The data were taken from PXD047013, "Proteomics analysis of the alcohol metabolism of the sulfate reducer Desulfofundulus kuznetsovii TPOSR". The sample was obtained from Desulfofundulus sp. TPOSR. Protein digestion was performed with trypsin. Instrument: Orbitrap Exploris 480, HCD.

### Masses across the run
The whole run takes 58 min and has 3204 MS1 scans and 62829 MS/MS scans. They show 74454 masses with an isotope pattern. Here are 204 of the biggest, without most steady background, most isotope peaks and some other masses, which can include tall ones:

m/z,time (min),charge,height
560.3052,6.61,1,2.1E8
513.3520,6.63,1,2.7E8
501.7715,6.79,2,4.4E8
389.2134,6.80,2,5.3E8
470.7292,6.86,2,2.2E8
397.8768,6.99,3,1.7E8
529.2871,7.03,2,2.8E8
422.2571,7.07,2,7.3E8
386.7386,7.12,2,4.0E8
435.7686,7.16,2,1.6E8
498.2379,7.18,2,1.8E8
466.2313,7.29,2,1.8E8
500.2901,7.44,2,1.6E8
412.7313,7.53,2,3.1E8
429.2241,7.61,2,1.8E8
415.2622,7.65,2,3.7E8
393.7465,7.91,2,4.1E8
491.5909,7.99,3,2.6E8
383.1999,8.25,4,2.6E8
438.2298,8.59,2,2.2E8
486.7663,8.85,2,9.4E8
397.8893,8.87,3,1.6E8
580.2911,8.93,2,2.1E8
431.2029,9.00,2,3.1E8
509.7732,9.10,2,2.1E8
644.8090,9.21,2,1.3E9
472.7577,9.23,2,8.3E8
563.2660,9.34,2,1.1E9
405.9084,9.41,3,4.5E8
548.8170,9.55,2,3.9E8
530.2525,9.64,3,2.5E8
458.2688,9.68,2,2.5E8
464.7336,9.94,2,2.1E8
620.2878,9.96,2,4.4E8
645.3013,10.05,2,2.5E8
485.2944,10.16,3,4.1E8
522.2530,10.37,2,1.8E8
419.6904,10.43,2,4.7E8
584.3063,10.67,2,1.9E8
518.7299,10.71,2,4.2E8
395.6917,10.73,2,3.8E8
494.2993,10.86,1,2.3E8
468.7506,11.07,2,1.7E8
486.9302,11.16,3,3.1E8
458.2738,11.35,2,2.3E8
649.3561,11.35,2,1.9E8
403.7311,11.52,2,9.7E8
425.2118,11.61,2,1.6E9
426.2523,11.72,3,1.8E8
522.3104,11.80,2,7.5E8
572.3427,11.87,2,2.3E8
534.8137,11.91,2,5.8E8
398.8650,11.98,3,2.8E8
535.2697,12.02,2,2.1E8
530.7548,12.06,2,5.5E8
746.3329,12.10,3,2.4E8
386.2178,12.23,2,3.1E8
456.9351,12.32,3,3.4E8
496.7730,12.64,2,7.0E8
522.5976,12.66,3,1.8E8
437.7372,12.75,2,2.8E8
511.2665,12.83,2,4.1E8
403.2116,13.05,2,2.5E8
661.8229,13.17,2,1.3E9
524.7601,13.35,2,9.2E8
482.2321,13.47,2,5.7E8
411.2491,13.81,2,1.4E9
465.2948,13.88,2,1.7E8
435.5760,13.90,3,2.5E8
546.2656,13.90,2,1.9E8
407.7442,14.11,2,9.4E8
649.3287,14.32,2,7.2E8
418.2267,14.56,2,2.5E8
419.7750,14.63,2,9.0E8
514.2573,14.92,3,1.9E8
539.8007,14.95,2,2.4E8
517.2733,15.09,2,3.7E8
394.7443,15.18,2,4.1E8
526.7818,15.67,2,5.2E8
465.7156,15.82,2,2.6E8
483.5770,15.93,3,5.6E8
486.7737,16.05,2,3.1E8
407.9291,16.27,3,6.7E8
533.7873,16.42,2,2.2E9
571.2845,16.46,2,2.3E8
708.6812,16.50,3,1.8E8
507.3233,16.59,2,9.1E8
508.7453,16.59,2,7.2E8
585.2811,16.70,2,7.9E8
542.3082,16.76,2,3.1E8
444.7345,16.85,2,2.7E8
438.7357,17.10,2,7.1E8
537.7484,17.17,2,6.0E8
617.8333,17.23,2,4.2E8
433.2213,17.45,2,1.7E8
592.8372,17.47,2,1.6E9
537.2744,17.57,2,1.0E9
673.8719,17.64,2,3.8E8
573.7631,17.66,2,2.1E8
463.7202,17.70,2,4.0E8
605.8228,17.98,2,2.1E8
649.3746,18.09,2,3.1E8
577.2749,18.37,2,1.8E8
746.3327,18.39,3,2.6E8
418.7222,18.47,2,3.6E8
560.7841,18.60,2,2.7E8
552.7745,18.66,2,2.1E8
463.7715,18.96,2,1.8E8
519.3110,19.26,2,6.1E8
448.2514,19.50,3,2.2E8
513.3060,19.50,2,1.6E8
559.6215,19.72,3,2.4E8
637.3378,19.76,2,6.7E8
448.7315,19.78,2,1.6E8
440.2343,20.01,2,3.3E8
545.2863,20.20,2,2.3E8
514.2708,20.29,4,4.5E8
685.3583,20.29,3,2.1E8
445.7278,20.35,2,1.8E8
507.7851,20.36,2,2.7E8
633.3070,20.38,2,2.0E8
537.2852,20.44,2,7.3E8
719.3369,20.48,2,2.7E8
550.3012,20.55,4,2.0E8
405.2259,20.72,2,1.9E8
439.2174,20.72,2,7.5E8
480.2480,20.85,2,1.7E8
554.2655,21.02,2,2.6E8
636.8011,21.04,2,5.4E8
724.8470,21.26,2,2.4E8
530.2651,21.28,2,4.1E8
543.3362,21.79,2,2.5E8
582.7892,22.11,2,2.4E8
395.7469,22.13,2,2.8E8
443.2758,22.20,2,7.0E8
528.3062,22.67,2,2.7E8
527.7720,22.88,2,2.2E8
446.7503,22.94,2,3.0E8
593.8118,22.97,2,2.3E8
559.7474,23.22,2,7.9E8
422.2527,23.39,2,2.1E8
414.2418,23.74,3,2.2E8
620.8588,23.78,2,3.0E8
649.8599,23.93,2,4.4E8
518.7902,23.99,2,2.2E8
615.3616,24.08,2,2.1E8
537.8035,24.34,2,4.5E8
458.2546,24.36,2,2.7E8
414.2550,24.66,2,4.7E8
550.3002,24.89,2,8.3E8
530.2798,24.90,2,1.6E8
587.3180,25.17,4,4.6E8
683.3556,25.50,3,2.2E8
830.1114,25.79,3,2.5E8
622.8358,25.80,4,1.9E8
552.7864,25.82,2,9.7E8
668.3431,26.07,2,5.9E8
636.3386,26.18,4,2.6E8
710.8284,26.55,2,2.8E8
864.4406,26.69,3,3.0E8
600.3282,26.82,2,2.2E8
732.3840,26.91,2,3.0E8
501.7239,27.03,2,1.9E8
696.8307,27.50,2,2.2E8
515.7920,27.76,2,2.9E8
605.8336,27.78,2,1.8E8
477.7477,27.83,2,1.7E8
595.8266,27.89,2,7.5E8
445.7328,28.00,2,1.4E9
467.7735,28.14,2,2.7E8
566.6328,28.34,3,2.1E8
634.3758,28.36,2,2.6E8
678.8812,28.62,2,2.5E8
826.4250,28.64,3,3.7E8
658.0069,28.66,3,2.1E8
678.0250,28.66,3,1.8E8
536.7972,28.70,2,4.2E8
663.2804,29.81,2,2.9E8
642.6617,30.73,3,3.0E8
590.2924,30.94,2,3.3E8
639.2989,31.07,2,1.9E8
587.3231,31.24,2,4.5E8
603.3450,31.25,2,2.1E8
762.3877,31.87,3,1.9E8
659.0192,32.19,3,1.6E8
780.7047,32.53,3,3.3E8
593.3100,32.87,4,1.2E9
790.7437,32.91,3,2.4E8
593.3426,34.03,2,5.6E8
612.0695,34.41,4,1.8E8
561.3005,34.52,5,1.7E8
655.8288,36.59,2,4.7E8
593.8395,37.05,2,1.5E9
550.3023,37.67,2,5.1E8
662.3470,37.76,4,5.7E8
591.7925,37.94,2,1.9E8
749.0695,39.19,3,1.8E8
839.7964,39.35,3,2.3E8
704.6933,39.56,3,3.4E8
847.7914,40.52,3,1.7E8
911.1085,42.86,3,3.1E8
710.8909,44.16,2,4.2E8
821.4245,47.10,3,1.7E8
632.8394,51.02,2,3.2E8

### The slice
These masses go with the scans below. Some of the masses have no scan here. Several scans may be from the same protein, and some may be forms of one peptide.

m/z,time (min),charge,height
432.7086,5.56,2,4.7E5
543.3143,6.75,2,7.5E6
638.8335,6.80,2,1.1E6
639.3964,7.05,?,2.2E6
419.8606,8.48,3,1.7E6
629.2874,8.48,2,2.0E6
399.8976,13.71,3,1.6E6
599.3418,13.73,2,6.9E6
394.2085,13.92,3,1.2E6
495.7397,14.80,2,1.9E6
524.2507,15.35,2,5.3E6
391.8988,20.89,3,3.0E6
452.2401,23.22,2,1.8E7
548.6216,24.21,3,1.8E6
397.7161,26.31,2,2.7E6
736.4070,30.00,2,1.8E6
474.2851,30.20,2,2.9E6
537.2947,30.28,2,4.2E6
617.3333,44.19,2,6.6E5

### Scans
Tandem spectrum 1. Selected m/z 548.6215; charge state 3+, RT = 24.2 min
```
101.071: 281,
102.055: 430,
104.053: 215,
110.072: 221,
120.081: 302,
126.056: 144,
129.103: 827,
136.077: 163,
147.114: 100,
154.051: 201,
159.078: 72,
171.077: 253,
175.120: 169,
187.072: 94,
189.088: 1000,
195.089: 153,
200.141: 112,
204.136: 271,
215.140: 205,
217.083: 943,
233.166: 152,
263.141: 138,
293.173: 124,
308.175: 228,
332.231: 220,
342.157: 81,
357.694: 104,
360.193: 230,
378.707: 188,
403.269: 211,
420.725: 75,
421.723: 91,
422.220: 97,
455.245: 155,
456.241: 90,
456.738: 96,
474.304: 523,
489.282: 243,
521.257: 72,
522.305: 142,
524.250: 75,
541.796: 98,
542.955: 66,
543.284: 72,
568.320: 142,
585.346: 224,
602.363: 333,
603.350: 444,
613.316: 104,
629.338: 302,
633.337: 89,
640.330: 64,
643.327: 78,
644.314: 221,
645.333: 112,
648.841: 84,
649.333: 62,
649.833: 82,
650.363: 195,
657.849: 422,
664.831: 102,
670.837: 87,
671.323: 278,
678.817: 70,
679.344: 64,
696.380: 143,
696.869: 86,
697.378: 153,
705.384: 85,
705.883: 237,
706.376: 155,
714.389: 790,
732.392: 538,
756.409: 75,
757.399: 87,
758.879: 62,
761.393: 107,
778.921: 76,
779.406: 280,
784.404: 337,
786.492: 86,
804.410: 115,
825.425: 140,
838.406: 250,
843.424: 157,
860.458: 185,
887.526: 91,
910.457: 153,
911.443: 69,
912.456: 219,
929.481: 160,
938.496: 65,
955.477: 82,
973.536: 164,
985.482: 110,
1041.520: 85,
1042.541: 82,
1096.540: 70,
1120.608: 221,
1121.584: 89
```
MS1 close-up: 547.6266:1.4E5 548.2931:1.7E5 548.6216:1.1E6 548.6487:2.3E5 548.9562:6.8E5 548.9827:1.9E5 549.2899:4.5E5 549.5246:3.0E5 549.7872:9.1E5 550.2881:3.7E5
Ion assignments: 147.11 y1, 204.14 y2, 332.23 y3, 403.27 y4, 474.30 y5, 603.35 y6, 732.39 y7, 860.46 y8, 973.54 y9, 1120.61 y10, 629.34 y11^2+, 657.85 y12^2+, 714.39 y13^2+, 778.92 y14^2+, 217.08 b2, 524.25 b5, 671.32 b6, 784.40 b7, 912.46 b8, 456.74 b8^2+, 1041.52 b9, 521.26 b9^2+, 129.10 y1-H2O, 585.35 y6-H2O, 293.17 y6-H2O^2+, 357.69 y7-H2O^2+, 843.42 y8-NH3, 421.72 y8-H2O^2+, 422.22 y8-NH3^2+, 648.84 y12-H2O^2+, 649.33 y12-NH3^2+, 705.38 y13-H2O^2+, 705.88 y13-NH3^2+, 189.09 a2, 643.33 a6, 756.41 a7, 195.09 internal-GH, 200.14 internal-AK, 308.18 internal-LGH, 342.16 internal-GHF, 455.25 internal-LGHF, 101.07 Imm-Q, 102.06 Imm-E, 110.07 Imm-H, 120.08 Imm-F, 649.83 y12-NH3^2+ isotope
Putative peptide: SELGHFLQEEAAKGK, confident
Source protein: ATP-binding cassette domain-containing protein (GFC01_06505, A0A6N7IPS9, Desulfofundulus thermobenzoicus)

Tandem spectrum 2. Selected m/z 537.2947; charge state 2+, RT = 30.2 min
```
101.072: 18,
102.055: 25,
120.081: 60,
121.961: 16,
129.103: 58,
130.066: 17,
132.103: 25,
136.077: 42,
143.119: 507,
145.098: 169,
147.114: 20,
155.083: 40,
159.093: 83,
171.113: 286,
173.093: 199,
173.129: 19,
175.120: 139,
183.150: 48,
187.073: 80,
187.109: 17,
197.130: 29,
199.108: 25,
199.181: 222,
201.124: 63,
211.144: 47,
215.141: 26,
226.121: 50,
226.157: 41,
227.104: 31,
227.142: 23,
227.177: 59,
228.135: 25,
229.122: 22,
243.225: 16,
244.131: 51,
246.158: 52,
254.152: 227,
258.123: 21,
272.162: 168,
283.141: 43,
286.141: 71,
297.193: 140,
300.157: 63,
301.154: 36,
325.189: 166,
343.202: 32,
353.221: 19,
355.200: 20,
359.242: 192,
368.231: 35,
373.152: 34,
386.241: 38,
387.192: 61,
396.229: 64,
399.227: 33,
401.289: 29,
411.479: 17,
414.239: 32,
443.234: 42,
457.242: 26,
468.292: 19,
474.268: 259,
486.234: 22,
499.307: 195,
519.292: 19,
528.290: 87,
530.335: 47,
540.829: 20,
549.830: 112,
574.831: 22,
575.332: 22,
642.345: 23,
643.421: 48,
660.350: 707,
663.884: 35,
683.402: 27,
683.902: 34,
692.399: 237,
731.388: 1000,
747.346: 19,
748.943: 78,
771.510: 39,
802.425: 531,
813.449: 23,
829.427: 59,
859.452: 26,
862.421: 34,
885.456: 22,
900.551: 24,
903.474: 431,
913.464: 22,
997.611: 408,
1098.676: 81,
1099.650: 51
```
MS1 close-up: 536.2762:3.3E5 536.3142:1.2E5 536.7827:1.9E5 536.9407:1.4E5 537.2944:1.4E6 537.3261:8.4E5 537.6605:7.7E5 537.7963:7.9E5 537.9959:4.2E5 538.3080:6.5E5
Ion assignments: 175.12 y1, 246.16 y2, 359.24 y3, 474.27 y4, 660.35 y5, 731.39 y6, 802.43 y7, 903.47 y8, 171.11 b2, 272.16 b3, 343.20 b4, 414.24 b5, 457.24 y4-NH3, 642.35 y5-H2O, 885.46 y8-H2O, 443.23 y8-H2O^2+, 254.15 b3-H2O, 325.19 b4-H2O, 396.23 b5-H2O, 143.12 a2, 386.24 a5, 528.29 prec-H2O^2+, 145.10 internal-TA-CO, 155.08 internal-TA-H2O, 173.09 internal-TA, 197.13 internal-LT-H2O, 215.14 internal-LT, 226.12 internal-TAA-H2O, 244.13 internal-TAA, 258.12 internal-AW, 300.16 internal-DLA, 373.15 internal-AWD, 486.23 internal-AWDL, 159.09 Imm-W
Putative peptide: GLTAAWDLAR, confident
Source protein: NADPH-dependent glutamate synthase beta chain (SAMN02745219_00284, A0A1M6B2G6, Desulfofundulus thermosubterraneus)

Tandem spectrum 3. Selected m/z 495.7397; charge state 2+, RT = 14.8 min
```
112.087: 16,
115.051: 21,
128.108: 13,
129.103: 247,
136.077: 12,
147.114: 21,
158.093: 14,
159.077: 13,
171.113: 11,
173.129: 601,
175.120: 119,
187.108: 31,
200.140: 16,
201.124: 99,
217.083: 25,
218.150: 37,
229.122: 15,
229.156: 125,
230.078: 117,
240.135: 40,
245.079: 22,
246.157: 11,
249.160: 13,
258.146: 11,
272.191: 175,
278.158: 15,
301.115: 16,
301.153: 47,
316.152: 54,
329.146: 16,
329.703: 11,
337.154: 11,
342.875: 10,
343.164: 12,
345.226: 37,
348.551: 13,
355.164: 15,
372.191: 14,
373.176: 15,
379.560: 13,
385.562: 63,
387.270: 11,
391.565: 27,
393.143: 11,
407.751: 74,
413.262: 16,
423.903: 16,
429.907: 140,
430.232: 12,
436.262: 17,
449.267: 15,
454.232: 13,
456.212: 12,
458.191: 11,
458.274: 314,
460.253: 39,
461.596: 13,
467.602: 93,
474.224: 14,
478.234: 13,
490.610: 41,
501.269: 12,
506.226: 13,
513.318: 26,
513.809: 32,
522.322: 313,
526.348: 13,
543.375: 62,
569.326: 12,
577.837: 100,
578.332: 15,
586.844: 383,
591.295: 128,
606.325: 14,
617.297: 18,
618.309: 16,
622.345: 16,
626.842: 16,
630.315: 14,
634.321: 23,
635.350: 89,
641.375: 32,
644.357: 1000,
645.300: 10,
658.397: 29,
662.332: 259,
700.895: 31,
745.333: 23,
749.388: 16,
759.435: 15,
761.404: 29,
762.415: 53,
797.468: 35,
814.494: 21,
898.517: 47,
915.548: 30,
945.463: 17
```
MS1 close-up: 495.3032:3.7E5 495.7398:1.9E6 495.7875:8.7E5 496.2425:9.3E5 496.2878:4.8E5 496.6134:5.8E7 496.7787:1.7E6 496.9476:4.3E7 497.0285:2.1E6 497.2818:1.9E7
Ion assignments: 175.12 y1, 246.16 y2, 345.23 y3, 460.25 y4, 591.30 y5, 662.33 y6, 761.40 y7, 115.05 b2, 230.08 b3, 329.15 b4, 158.09 y1-NH3, 645.30 y6-NH3, 301.15 a4, 112.09 Imm-R-NH3
Putative peptide: GGDVAMDVAR, fairly confident
Source protein: NADPH-dependent glutamate synthase beta chain (SAMN02745219_00284, A0A1M6B2G6, Desulfofundulus thermosubterraneus)

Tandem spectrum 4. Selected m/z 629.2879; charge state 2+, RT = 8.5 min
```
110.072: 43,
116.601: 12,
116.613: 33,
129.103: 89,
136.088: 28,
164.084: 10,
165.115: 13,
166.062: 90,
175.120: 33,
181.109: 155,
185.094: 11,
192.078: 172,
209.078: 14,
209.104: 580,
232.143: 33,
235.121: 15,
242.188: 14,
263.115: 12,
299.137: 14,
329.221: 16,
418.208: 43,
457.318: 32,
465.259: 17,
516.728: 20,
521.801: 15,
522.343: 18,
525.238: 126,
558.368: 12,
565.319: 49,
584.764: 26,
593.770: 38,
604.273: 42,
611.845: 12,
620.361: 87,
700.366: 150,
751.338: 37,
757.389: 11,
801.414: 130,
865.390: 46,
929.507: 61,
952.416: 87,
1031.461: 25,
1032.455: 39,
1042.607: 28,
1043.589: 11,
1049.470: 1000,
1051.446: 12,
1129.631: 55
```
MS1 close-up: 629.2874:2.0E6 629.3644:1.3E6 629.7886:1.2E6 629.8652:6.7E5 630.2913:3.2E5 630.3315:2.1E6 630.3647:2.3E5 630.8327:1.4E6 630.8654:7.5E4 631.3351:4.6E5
Ion assignments: 175.12 y1, 232.14 y2, 418.21 y4, 604.27 y6, 751.34 y7, 865.39 y8, 952.42 y9, 1049.47 y10, 525.24 y10^2+, 593.77 y11^2+, 209.10 b2, 1031.46 y10-H2O, 1032.46 y10-NH3, 516.73 y10-NH3^2+, 584.76 y11-H2O^2+, 181.11 a2, 185.09 internal-PS, 235.12 internal-HP, 299.14 internal-PSN, 110.07 Imm-H
Putative peptide: AHPSNFGEGEGR, confident
Source protein: Starch/carbohydrate-binding module (Family 53) (SAMN02745219_02820, A0A1M6K8I3, Desulfofundulus thermosubterraneus)

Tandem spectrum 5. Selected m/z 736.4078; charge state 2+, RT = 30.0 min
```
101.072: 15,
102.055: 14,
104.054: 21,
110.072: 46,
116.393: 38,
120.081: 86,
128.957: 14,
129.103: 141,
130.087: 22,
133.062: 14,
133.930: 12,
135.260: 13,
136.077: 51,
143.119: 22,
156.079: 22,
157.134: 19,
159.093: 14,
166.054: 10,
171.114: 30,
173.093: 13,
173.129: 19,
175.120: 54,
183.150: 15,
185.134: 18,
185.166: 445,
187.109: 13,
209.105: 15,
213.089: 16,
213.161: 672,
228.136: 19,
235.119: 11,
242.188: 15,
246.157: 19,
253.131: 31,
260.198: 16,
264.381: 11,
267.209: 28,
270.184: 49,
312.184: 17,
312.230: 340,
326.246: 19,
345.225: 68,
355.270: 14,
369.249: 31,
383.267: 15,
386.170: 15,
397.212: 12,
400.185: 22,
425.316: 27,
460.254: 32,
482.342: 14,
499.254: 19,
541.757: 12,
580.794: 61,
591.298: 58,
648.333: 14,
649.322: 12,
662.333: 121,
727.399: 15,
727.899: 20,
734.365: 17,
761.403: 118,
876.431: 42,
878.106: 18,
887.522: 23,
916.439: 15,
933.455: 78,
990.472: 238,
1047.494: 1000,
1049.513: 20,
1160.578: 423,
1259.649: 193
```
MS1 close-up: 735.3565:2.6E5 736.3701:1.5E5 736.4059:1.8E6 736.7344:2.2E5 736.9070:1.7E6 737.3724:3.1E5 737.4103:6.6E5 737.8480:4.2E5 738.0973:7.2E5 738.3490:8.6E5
Compared with scan 3, this peptide measures about 481.34 Da heavier. Shared peaks include scan 3's y1, y2, y3, y4, y5, y6 and y7.
Ion assignments: 175.12 y1, 246.16 y2, 345.23 y3, 460.25 y4, 591.30 y5, 662.33 y6, 761.40 y7, 876.43 y8, 933.46 y9, 990.47 y10, 1047.49 y11, 1160.58 y12, 580.79 y12^2+, 1259.65 y13, 213.16 b2, 312.23 b3, 425.32 b4, 482.34 b5, 185.17 a2, 727.40 prec-H2O^2+, 727.90 prec-NH3^2+, 143.12 internal-IG-CO, 171.11 internal-IG, 228.14 internal-IGG, 270.18 internal-VIG, 326.25 internal-IVI, 383.27 internal-IVIG, 104.05 Imm-M
Putative peptide: VIVIGGGDVAMDVAR, confident
Source protein: NADPH-dependent glutamate synthase beta chain (SAMN02745219_00284, A0A1M6B2G6, Desulfofundulus thermosubterraneus)

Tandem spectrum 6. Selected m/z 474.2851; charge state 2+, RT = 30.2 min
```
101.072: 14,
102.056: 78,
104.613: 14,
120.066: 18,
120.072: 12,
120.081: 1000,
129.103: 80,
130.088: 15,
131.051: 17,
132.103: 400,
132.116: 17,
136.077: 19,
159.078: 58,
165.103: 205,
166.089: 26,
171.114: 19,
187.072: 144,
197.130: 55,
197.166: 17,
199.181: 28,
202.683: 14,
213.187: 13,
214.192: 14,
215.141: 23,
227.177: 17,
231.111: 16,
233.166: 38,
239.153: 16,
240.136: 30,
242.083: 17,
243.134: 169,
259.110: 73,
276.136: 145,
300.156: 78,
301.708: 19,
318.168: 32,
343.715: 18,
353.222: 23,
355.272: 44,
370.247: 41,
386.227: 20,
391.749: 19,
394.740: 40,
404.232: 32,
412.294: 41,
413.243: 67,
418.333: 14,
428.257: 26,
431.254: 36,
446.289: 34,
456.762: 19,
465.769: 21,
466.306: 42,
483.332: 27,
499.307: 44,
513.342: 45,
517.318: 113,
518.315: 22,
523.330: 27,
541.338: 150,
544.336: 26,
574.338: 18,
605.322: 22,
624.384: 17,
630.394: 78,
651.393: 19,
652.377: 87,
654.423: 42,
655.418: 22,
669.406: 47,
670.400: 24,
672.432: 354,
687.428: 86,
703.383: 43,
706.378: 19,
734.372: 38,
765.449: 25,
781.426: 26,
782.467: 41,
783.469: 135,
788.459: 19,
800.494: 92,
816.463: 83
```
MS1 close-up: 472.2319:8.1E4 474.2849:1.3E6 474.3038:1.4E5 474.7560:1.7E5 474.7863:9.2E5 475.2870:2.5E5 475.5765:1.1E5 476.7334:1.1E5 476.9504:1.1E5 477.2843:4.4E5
Ion assignments: 132.10 y1, 318.17 y3, 431.25 y4, 544.34 y5, 672.43 y6, 800.49 y7, 276.14 b2, 404.23 b3, 517.32 b4, 630.39 b5, 687.43 b6, 816.46 b7, 243.13 y2-H2O, 300.16 y3-H2O, 413.24 y4-H2O, 654.42 y6-H2O, 783.47 y7-NH3, 391.75 y7-H2O^2+, 259.11 b2-NH3, 386.23 b3-H2O, 499.31 b4-H2O, 669.41 b6-H2O, 670.40 b6-NH3, 465.77 prec-NH3^2+, 159.08 internal-GE-CO, 171.11 internal-LG, 187.07 internal-GE, 199.18 internal-LL-CO, 227.18 internal-LL, 355.27 internal-KLL, 370.25 internal-QKL, 412.29 internal-KLLG, 483.33 internal-QKLL, 101.07 Imm-Q, 102.06 Imm-E, 120.08 Imm-F
Putative peptide: FQKLLGEL, confident
Source protein: NADPH-dependent glutamate synthase beta chain (SAMN02745219_00284, A0A1M6B2G6, Desulfofundulus thermosubterraneus)

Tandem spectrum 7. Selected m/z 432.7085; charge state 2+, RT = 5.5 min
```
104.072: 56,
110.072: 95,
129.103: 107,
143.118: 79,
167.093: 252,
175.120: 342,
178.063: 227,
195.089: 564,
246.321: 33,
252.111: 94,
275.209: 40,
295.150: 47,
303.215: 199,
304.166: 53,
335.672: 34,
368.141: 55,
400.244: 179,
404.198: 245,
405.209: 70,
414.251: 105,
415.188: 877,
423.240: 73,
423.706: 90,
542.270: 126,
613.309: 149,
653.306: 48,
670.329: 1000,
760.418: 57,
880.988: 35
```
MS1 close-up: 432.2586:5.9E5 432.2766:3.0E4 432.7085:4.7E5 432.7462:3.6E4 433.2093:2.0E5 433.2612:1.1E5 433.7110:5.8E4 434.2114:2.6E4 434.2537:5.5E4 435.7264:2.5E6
Ion assignments: 175.12 y1, 304.17 y2, 405.21 y3, 542.27 y4, 613.31 y5, 670.33 y6, 335.67 y6^2+, 404.20 y7^2+, 195.09 b2, 252.11 b3, 653.31 y6-NH3, 167.09 a2, 423.71 prec-H2O^2+, 110.07 Imm-H
Putative peptide: GHGAHTER, confident
Source protein: Small ribosomal subunit protein uS19 (rpsS, A0A1M6G877, Desulfofundulus thermosubterraneus)

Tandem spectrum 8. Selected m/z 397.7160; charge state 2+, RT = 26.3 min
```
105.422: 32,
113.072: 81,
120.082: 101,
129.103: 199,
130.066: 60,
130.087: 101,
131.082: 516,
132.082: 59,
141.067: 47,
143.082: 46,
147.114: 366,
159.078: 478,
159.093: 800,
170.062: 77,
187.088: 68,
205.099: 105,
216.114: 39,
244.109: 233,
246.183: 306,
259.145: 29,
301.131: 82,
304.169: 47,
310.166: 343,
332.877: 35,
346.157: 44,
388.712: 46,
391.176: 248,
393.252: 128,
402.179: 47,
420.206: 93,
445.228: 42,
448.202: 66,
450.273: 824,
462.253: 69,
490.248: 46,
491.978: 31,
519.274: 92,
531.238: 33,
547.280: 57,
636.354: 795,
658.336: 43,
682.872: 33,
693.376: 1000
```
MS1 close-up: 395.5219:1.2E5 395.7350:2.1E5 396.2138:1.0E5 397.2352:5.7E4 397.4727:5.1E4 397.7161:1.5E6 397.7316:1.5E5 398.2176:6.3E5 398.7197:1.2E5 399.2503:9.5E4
Ion assignments: 147.11 y1, 246.18 y2, 393.25 y3, 450.27 y4, 636.35 y5, 693.38 y6, 159.08 b2, 402.18 b4, 129.10 y1-H2O, 130.09 y1-NH3, 310.17 y5-NH3^2+, 141.07 b2-H2O, 531.24 b5-H2O, 131.08 a2, 388.71 prec-H2O^2+, 205.10 internal-GF, 216.11 internal-GW-CO, 244.11 internal-GW, 301.13 internal-GWG, 304.17 internal-GFV, 391.18 internal-WGF, 448.20 internal-GWGF, 490.25 internal-WGFV, 120.08 Imm-F, 159.09 Imm-W
Putative peptide: TGWGFVK, confident
Source protein: Starch/carbohydrate-binding module (Family 53) (SAMN02745219_02820, A0A1M6K8I3, Desulfofundulus thermosubterraneus)

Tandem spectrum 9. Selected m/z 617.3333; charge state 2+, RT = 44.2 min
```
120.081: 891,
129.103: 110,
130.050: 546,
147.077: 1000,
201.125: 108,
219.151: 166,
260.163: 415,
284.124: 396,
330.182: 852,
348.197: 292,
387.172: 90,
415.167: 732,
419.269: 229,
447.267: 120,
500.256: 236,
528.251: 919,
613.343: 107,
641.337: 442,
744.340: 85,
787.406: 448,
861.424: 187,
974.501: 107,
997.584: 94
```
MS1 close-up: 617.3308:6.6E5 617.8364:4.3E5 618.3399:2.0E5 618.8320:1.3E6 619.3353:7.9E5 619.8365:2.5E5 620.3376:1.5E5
Ion assignments: 147.08 y1, 260.16 y2, 787.41 y7, 201.13 b2, 348.20 b3, 447.27 b4, 861.42 b8, 974.50 b9, 130.05 y1-NH3, 330.18 b3-H2O, 419.27 a4, 284.12 internal-PGE, 415.17 internal-PGEM, 528.25 internal-PGEMI, 641.34 internal-PGEMII, 120.08 Imm-F
Putative peptide: LSFVPGEMIIQ, confident
Source protein: NADPH-dependent glutamate synthase beta chain (SAMN02745219_00284, A0A1M6B2G6, Desulfofundulus thermosubterraneus)

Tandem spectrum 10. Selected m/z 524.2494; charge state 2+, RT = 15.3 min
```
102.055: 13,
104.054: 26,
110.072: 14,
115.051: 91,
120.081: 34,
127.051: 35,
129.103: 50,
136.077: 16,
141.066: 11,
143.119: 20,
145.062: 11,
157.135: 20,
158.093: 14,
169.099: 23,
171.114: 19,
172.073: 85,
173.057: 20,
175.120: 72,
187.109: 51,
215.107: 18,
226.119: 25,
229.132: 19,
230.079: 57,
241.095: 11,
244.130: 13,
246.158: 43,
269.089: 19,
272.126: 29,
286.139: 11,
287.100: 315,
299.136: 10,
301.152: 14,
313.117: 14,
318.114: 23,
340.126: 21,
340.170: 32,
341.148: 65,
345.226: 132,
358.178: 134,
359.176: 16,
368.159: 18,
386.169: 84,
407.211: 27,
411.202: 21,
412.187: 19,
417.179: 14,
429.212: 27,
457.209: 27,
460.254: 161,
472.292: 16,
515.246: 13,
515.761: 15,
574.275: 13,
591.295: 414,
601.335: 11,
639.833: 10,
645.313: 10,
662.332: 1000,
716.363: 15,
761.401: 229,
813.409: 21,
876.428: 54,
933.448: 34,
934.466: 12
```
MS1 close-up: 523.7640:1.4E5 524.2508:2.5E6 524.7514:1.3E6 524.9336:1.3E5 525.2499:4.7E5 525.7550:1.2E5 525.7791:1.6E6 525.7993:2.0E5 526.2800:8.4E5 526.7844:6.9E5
Relative to scan 3, the neutral mass is about 57.02 Da heavier. The peaks in common include scan 3's b2, y1, y2, y3, y4, y5, y6 and y7. Moved by the same mass: scan 3's b3 to 287.10 (b4 here), b4 to 386.17 (b5 here).
Ion assignments: 175.12 y1, 246.16 y2, 345.23 y3, 460.25 y4, 591.30 y5, 662.33 y6, 761.40 y7, 876.43 y8, 933.45 y9, 115.05 b2, 172.07 b3, 287.10 b4, 386.17 b5, 457.21 b6, 158.09 y1-NH3, 229.13 y2-NH3, 269.09 b4-H2O, 368.16 b5-H2O, 429.21 a6, 515.25 prec-H2O^2+, 143.12 internal-VA-CO, 145.06 internal-GD-CO, 171.11 internal-VA, 173.06 internal-GD, 230.08 internal-GGD, 272.13 internal-GDV, 286.14 internal-DVA, 318.11 internal-AMD, 417.18 internal-DVAM, 104.05 Imm-M
Putative peptide: GGGDVAMDVAR, confident
Source protein: NADPH-dependent glutamate synthase beta chain (SAMN02745219_00284, A0A1M6B2G6, Desulfofundulus thermosubterraneus)

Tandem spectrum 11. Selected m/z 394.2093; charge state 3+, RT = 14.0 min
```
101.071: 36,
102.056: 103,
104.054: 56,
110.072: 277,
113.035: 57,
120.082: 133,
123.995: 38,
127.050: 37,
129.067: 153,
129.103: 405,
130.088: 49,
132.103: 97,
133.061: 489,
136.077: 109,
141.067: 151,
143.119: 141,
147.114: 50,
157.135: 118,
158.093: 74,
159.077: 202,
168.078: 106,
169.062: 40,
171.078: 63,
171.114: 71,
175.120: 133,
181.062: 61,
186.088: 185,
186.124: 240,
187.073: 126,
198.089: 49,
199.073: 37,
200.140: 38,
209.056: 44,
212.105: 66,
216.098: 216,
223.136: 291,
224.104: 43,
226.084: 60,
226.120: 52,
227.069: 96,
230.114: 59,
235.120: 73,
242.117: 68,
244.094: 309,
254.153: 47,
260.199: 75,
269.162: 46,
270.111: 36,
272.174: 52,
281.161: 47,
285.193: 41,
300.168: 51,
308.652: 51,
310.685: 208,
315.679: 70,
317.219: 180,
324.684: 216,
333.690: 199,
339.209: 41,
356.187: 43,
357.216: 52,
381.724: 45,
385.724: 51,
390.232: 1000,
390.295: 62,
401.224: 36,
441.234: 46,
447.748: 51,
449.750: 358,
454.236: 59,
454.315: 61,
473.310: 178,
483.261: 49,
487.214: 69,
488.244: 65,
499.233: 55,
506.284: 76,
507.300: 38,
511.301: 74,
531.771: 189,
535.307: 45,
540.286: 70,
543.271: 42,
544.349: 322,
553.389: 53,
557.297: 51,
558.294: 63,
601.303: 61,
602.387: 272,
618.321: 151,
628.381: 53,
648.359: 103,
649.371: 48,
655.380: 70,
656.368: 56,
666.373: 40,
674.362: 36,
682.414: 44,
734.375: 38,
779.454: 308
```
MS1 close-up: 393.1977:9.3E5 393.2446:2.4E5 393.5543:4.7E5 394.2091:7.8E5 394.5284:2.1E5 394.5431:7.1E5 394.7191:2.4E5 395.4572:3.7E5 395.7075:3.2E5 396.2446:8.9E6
Ion assignments: 132.10 y1, 269.16 y2, 779.45 y7, 390.23 y7^2+, 447.75 y8^2+, 483.26 y9^2+, 540.29 y10^2+, 216.10 b2, 381.72 y7-NH3^2+, 531.77 y10-NH3^2+, 198.09 b2-H2O, 199.07 b2-NH3, 270.11 b3-NH3, 511.30 internal-PGRIS, 648.36 internal-PGRISH, 110.07 Imm-H
Putative peptide: TNADPGRISHL, confident
Source protein: Uncharacterized protein (SAMN02745219_01185, A0A1M6EG76, Desulfofundulus thermosubterraneus)

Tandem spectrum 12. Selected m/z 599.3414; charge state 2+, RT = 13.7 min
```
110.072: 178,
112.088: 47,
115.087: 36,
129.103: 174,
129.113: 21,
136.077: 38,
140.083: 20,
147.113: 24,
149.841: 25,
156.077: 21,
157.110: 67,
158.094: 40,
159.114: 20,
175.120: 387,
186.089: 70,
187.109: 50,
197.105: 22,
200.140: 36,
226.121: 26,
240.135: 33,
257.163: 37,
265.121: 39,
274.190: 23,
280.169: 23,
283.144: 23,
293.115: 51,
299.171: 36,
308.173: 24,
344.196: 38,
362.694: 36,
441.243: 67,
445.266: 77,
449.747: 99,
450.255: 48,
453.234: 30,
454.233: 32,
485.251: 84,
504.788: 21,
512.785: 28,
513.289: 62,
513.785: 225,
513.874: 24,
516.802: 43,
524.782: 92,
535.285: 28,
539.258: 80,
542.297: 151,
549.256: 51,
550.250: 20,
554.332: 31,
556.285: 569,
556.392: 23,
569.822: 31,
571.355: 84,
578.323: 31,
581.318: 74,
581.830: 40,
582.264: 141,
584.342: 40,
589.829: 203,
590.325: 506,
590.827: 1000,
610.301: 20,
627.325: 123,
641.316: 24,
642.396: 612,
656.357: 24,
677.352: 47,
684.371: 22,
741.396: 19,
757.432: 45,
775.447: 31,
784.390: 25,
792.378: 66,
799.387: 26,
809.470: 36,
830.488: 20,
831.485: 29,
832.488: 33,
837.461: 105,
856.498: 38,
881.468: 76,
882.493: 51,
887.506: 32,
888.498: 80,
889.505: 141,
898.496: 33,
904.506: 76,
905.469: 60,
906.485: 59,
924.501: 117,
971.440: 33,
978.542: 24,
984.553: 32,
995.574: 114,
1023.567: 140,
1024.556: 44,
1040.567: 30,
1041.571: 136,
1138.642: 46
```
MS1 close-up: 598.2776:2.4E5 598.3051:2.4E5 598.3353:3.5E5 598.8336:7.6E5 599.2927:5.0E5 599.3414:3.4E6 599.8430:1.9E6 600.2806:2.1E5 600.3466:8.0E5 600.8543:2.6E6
Ion assignments: 175.12 y1, 274.19 y2, 571.36 y5, 642.40 y6, 757.43 y7, 856.50 y8, 984.55 y9, 1041.57 y10, 556.29 b5, 627.33 b6, 362.69 b7^2+, 837.46 b8, 924.50 b9, 1023.57 b10, 157.11 y1-H2O, 158.09 y1-NH3, 257.16 y2-NH3, 344.20 y3-NH3, 554.33 y5-NH3, 1024.56 y10-NH3, 512.79 y10-NH3^2+, 197.11 b2-NH3, 539.26 b5-NH3, 610.30 b6-NH3, 906.49 b9-H2O, 454.23 b9-NH3^2+, 129.11 a1, 809.47 a8, 995.57 a10, 590.83 prec-NH3^2+, 159.11 internal-SV-CO, 186.09 internal-GQ, 187.11 internal-SV, 112.09 Imm-R-NH3
Putative peptide: RGQVDAPLSVR, confident
Source protein: NADPH-dependent glutamate synthase beta chain (SAMN02745219_00284, A0A1M6B2G6, Desulfofundulus thermosubterraneus)

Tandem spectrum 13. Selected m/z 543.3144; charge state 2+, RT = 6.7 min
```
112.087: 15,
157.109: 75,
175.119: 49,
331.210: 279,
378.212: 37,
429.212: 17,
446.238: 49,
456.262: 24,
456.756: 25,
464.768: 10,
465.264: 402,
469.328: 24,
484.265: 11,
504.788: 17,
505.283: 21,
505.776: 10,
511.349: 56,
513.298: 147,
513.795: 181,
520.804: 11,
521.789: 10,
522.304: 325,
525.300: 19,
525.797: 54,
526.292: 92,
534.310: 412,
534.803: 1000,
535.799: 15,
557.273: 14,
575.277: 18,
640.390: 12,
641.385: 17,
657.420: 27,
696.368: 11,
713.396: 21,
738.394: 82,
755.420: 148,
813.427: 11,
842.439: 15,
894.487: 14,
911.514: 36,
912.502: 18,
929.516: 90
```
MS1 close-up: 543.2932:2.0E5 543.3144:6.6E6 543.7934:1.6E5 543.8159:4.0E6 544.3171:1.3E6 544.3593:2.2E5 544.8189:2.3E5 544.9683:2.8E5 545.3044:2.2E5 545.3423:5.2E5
Ion assignments: 175.12 y1, 331.21 y3, 446.24 y4, 575.28 y5, 929.52 y8, 465.26 y8^2+, 511.35 b4, 640.39 b5, 755.42 b6, 378.21 b6^2+, 911.51 b8, 456.26 b8^2+, 157.11 y1-H2O, 429.21 y4-NH3, 557.27 y5-H2O, 813.43 y7-NH3, 912.50 y8-NH3, 456.76 y8-NH3^2+, 738.39 b6-NH3, 894.49 b8-NH3, 534.31 prec-H2O^2+, 534.80 prec-NH3^2+, 112.09 Imm-R-NH3
Putative peptide: RVVREDVGR, confident
Source protein: NADPH-dependent glutamate synthase beta chain (SAMN02745219_00284, A0A1M6B2G6, Desulfofundulus thermosubterraneus)

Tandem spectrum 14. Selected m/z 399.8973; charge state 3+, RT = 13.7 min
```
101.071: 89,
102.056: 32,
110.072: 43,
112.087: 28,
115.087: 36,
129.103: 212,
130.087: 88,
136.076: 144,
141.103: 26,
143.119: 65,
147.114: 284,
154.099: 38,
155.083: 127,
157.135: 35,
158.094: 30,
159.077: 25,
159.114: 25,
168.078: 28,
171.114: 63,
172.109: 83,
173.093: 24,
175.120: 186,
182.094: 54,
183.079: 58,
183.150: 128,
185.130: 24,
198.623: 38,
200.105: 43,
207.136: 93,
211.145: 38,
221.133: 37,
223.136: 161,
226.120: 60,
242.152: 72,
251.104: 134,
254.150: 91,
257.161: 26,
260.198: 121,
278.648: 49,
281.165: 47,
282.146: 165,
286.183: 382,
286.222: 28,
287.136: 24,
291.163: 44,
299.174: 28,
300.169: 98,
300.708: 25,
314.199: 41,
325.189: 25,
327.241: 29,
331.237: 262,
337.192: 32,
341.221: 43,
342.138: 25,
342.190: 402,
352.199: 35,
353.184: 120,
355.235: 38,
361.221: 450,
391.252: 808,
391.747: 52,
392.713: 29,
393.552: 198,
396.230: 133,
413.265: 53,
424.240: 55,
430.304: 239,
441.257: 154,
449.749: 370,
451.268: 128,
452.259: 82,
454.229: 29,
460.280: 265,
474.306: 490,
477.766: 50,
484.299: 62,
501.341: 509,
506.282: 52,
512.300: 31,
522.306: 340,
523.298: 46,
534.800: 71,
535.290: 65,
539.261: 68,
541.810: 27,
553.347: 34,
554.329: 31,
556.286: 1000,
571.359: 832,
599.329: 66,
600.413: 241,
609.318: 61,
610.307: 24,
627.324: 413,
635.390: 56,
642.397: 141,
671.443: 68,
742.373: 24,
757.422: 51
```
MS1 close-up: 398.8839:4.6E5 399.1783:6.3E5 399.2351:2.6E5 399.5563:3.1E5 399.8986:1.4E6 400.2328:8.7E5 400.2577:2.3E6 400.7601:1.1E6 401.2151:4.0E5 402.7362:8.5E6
The same neutral mass as scan 12, in a different charge state and at about the same time. The peaks in common include that scan's b5, b6, y1, y5, y6 and y7.
Ion assignments: 175.12 y1, 361.22 y3, 474.31 y4, 571.36 y5, 286.18 y5^2+, 642.40 y6, 757.42 y7, 342.19 b3, 441.26 b4, 221.13 b4^2+, 556.29 b5, 278.65 b5^2+, 627.32 b6, 158.09 y1-NH3, 257.16 y2-NH3, 172.11 y3-H2O^2+, 553.35 y5-H2O, 554.33 y5-NH3, 539.26 b5-NH3, 609.32 b6-H2O, 314.20 a3, 413.27 a4, 599.33 a6, 101.07 Imm-Q, 112.09 Imm-R-NH3
Putative peptide: RGQVDAPLSVR, confident
Source protein: NADPH-dependent glutamate synthase beta chain (SAMN02745219_00284, A0A1M6B2G6, Desulfofundulus thermosubterraneus)

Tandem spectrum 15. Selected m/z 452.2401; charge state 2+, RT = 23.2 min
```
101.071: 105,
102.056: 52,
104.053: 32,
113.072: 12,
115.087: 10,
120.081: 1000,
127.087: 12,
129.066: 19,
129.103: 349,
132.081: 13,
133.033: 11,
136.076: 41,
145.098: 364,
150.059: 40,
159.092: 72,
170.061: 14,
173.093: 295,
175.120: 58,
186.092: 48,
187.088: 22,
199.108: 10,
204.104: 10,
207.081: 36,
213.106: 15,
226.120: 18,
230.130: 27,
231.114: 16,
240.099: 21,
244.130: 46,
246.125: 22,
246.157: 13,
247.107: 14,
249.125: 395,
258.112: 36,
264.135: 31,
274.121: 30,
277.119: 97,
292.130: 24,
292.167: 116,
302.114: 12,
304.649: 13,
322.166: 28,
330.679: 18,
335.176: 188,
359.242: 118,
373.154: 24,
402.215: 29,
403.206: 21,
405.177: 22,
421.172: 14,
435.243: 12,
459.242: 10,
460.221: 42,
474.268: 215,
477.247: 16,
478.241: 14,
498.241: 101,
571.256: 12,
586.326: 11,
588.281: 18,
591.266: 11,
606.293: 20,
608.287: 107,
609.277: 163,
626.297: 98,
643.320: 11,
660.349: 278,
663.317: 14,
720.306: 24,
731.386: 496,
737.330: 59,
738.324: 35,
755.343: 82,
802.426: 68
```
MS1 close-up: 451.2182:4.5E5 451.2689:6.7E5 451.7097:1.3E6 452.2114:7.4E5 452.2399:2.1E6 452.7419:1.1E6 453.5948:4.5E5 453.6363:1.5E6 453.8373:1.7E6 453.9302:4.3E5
Relative to scan 2, this peptide measures about 170.11 Da lighter. The peaks in common include that scan's y1, y2, y3, y4, y5, y6 and y7. Moved by the same mass: scan 2's b4 to 173.09 (b2 here), b5 to 244.13 (b3 here).
Ion assignments: 175.12 y1, 246.16 y2, 359.24 y3, 474.27 y4, 660.35 y5, 330.68 y5^2+, 731.39 y6, 802.43 y7, 173.09 b2, 244.13 b3, 643.32 y5-NH3, 322.17 y5-NH3^2+, 226.12 b3-H2O, 145.10 a2, 373.15 internal-AWD, 159.09 Imm-W
Putative peptide: TAAWDLAR, confident
Source protein: NADPH-dependent glutamate synthase beta chain (SAMN02745219_00284, A0A1M6B2G6, Desulfofundulus thermosubterraneus)

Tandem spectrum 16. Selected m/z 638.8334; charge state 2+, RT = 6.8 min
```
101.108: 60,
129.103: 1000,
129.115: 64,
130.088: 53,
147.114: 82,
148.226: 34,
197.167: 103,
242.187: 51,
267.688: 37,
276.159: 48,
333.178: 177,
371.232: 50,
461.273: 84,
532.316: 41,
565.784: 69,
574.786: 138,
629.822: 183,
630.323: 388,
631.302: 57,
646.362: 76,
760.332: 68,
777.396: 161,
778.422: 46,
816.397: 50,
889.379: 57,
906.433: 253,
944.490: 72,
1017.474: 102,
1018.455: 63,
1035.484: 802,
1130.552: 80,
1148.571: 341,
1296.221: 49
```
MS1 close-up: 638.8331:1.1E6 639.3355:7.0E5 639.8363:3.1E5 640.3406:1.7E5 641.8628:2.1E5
Ion assignments: 147.11 y1, 276.16 y2, 333.18 y3, 461.27 y4, 532.32 y5, 646.36 y6, 777.40 y7, 906.43 y8, 1035.48 y9, 1148.57 y10, 574.79 y10^2+, 242.19 b2, 371.23 b3, 816.40 b7, 944.49 b8, 1130.55 b10, 565.78 b10^2+, 129.10 y1-H2O, 130.09 y1-NH3, 1017.47 y9-H2O, 1018.46 y9-NH3, 101.11 a1, 629.82 prec-H2O^2+, 630.32 prec-NH3^2+
Putative peptide: KIEEMNAKGEK, confident
Source protein: Small ribosomal subunit protein uS19 (rpsS, A0A1M6G877, Desulfofundulus thermosubterraneus)

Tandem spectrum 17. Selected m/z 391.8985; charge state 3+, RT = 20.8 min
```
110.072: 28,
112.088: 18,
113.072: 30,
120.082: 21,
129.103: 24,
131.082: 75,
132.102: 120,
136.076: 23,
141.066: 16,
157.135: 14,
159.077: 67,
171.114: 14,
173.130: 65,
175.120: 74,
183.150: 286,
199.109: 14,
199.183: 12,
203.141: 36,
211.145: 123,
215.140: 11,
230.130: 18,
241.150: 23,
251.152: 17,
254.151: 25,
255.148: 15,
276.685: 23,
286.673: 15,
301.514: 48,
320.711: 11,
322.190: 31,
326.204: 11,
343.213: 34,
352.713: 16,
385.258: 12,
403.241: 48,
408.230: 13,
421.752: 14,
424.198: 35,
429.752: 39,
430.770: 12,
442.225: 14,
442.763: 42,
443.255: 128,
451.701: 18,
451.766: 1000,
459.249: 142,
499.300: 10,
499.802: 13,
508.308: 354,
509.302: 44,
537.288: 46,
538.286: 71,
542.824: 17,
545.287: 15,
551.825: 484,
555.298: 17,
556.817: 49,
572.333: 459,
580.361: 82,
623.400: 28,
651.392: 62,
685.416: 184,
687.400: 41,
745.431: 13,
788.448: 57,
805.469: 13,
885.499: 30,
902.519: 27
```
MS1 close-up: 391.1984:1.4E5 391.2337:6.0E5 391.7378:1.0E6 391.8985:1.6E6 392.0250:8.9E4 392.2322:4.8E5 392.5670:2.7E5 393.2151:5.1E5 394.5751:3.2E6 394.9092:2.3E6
Ion assignments: 175.12 y1, 385.26 y3, 352.71 y5^2+, 805.47 y6, 403.24 y6^2+, 301.51 y7^3+, 508.31 y8^2+, 551.83 y9^2+, 159.08 b2, 902.52 b8, 451.77 b8^2+, 255.15 y2-NH3, 687.40 y5-NH3, 788.45 y6-NH3, 442.76 y7-H2O^2+, 443.26 y7-NH3^2+, 499.30 y8-H2O^2+, 499.80 y8-NH3^2+, 542.82 y9-H2O^2+, 141.07 b2-H2O, 254.15 b3-H2O, 885.50 b8-NH3, 131.08 a2, 171.11 internal-PT-CO, 183.15 internal-LP-CO, 199.11 internal-PT, 211.15 internal-LP, 112.09 Imm-R-NH3, 136.08 Imm-Y
Putative peptide: ASLPTYRLPR, confident
Source protein: NADPH-dependent glutamate synthase beta chain (SAMN02745219_00284, A0A1M6B2G6, Desulfofundulus thermosubterraneus)

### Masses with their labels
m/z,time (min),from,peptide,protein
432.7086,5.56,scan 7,GHGAHTER,rpsS
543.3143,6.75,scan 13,RVVREDVGR,NADPH-dependent glutamate synthase beta chain (A0A1M6B2G6)
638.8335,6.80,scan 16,KIEEMNAKGEK,rpsS
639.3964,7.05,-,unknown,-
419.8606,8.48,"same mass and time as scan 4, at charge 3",AHPSNFGEGEGR,Starch/carbohydrate-binding module (Family 53) (A0A1M6K8I3)
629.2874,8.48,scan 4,AHPSNFGEGEGR,Starch/carbohydrate-binding module (Family 53) (A0A1M6K8I3)
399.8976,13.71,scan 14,RGQVDAPLSVR,NADPH-dependent glutamate synthase beta chain (A0A1M6B2G6)
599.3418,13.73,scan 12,RGQVDAPLSVR,NADPH-dependent glutamate synthase beta chain (A0A1M6B2G6)
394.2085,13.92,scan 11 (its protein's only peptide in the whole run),TNADPGRISHL,Uncharacterized protein (A0A1M6EG76) (rests on one peptide)
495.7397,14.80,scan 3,GGDVAMDVAR,NADPH-dependent glutamate synthase beta chain (A0A1M6B2G6)
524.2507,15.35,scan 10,GGGDVAMDVAR,NADPH-dependent glutamate synthase beta chain (A0A1M6B2G6)
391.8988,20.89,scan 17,ASLPTYRLPR,NADPH-dependent glutamate synthase beta chain (A0A1M6B2G6)
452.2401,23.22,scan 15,TAAWDLAR,NADPH-dependent glutamate synthase beta chain (A0A1M6B2G6)
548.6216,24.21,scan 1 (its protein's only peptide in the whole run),SELGHFLQEEAAKGK,ATP-binding cassette domain-containing protein (A0A6N7IPS9) (rests on one peptide)
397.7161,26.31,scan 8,TGWGFVK,Starch/carbohydrate-binding module (Family 53) (A0A1M6K8I3)
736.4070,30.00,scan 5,VIVIGGGDVAMDVAR,NADPH-dependent glutamate synthase beta chain (A0A1M6B2G6)
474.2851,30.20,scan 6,FQKLLGEL,NADPH-dependent glutamate synthase beta chain (A0A1M6B2G6)
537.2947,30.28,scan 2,GLTAAWDLAR,NADPH-dependent glutamate synthase beta chain (A0A1M6B2G6)
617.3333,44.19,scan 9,LSFVPGEMIIQ,NADPH-dependent glutamate synthase beta chain (A0A1M6B2G6)

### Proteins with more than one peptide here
- Scans 2, 3, 5, 6, 9, 10, 12, 13, 14, 15 and 17: 10 peptides of NADPH-dependent glutamate synthase beta chain (SAMN02745219_00284, A0A1M6B2G6, Desulfofundulus thermosubterraneus). These scans cover residues 61-71, 109-118, 138-156, 230-244, 325-335 and 636-643 of its 678 residues.
- Scans 4 and 8: 2 peptides of Starch/carbohydrate-binding module (Family 53) (SAMN02745219_02820, A0A1M6K8I3, Desulfofundulus thermosubterraneus). These scans cover residues 2-13 and 78-84 of its 124 residues.
- Scans 7 and 16: 2 peptides of Small ribosomal subunit protein uS19 (rpsS, A0A1M6G877, Desulfofundulus thermosubterraneus). These scans cover residues 18-28 and 82-89 of its 94 residues.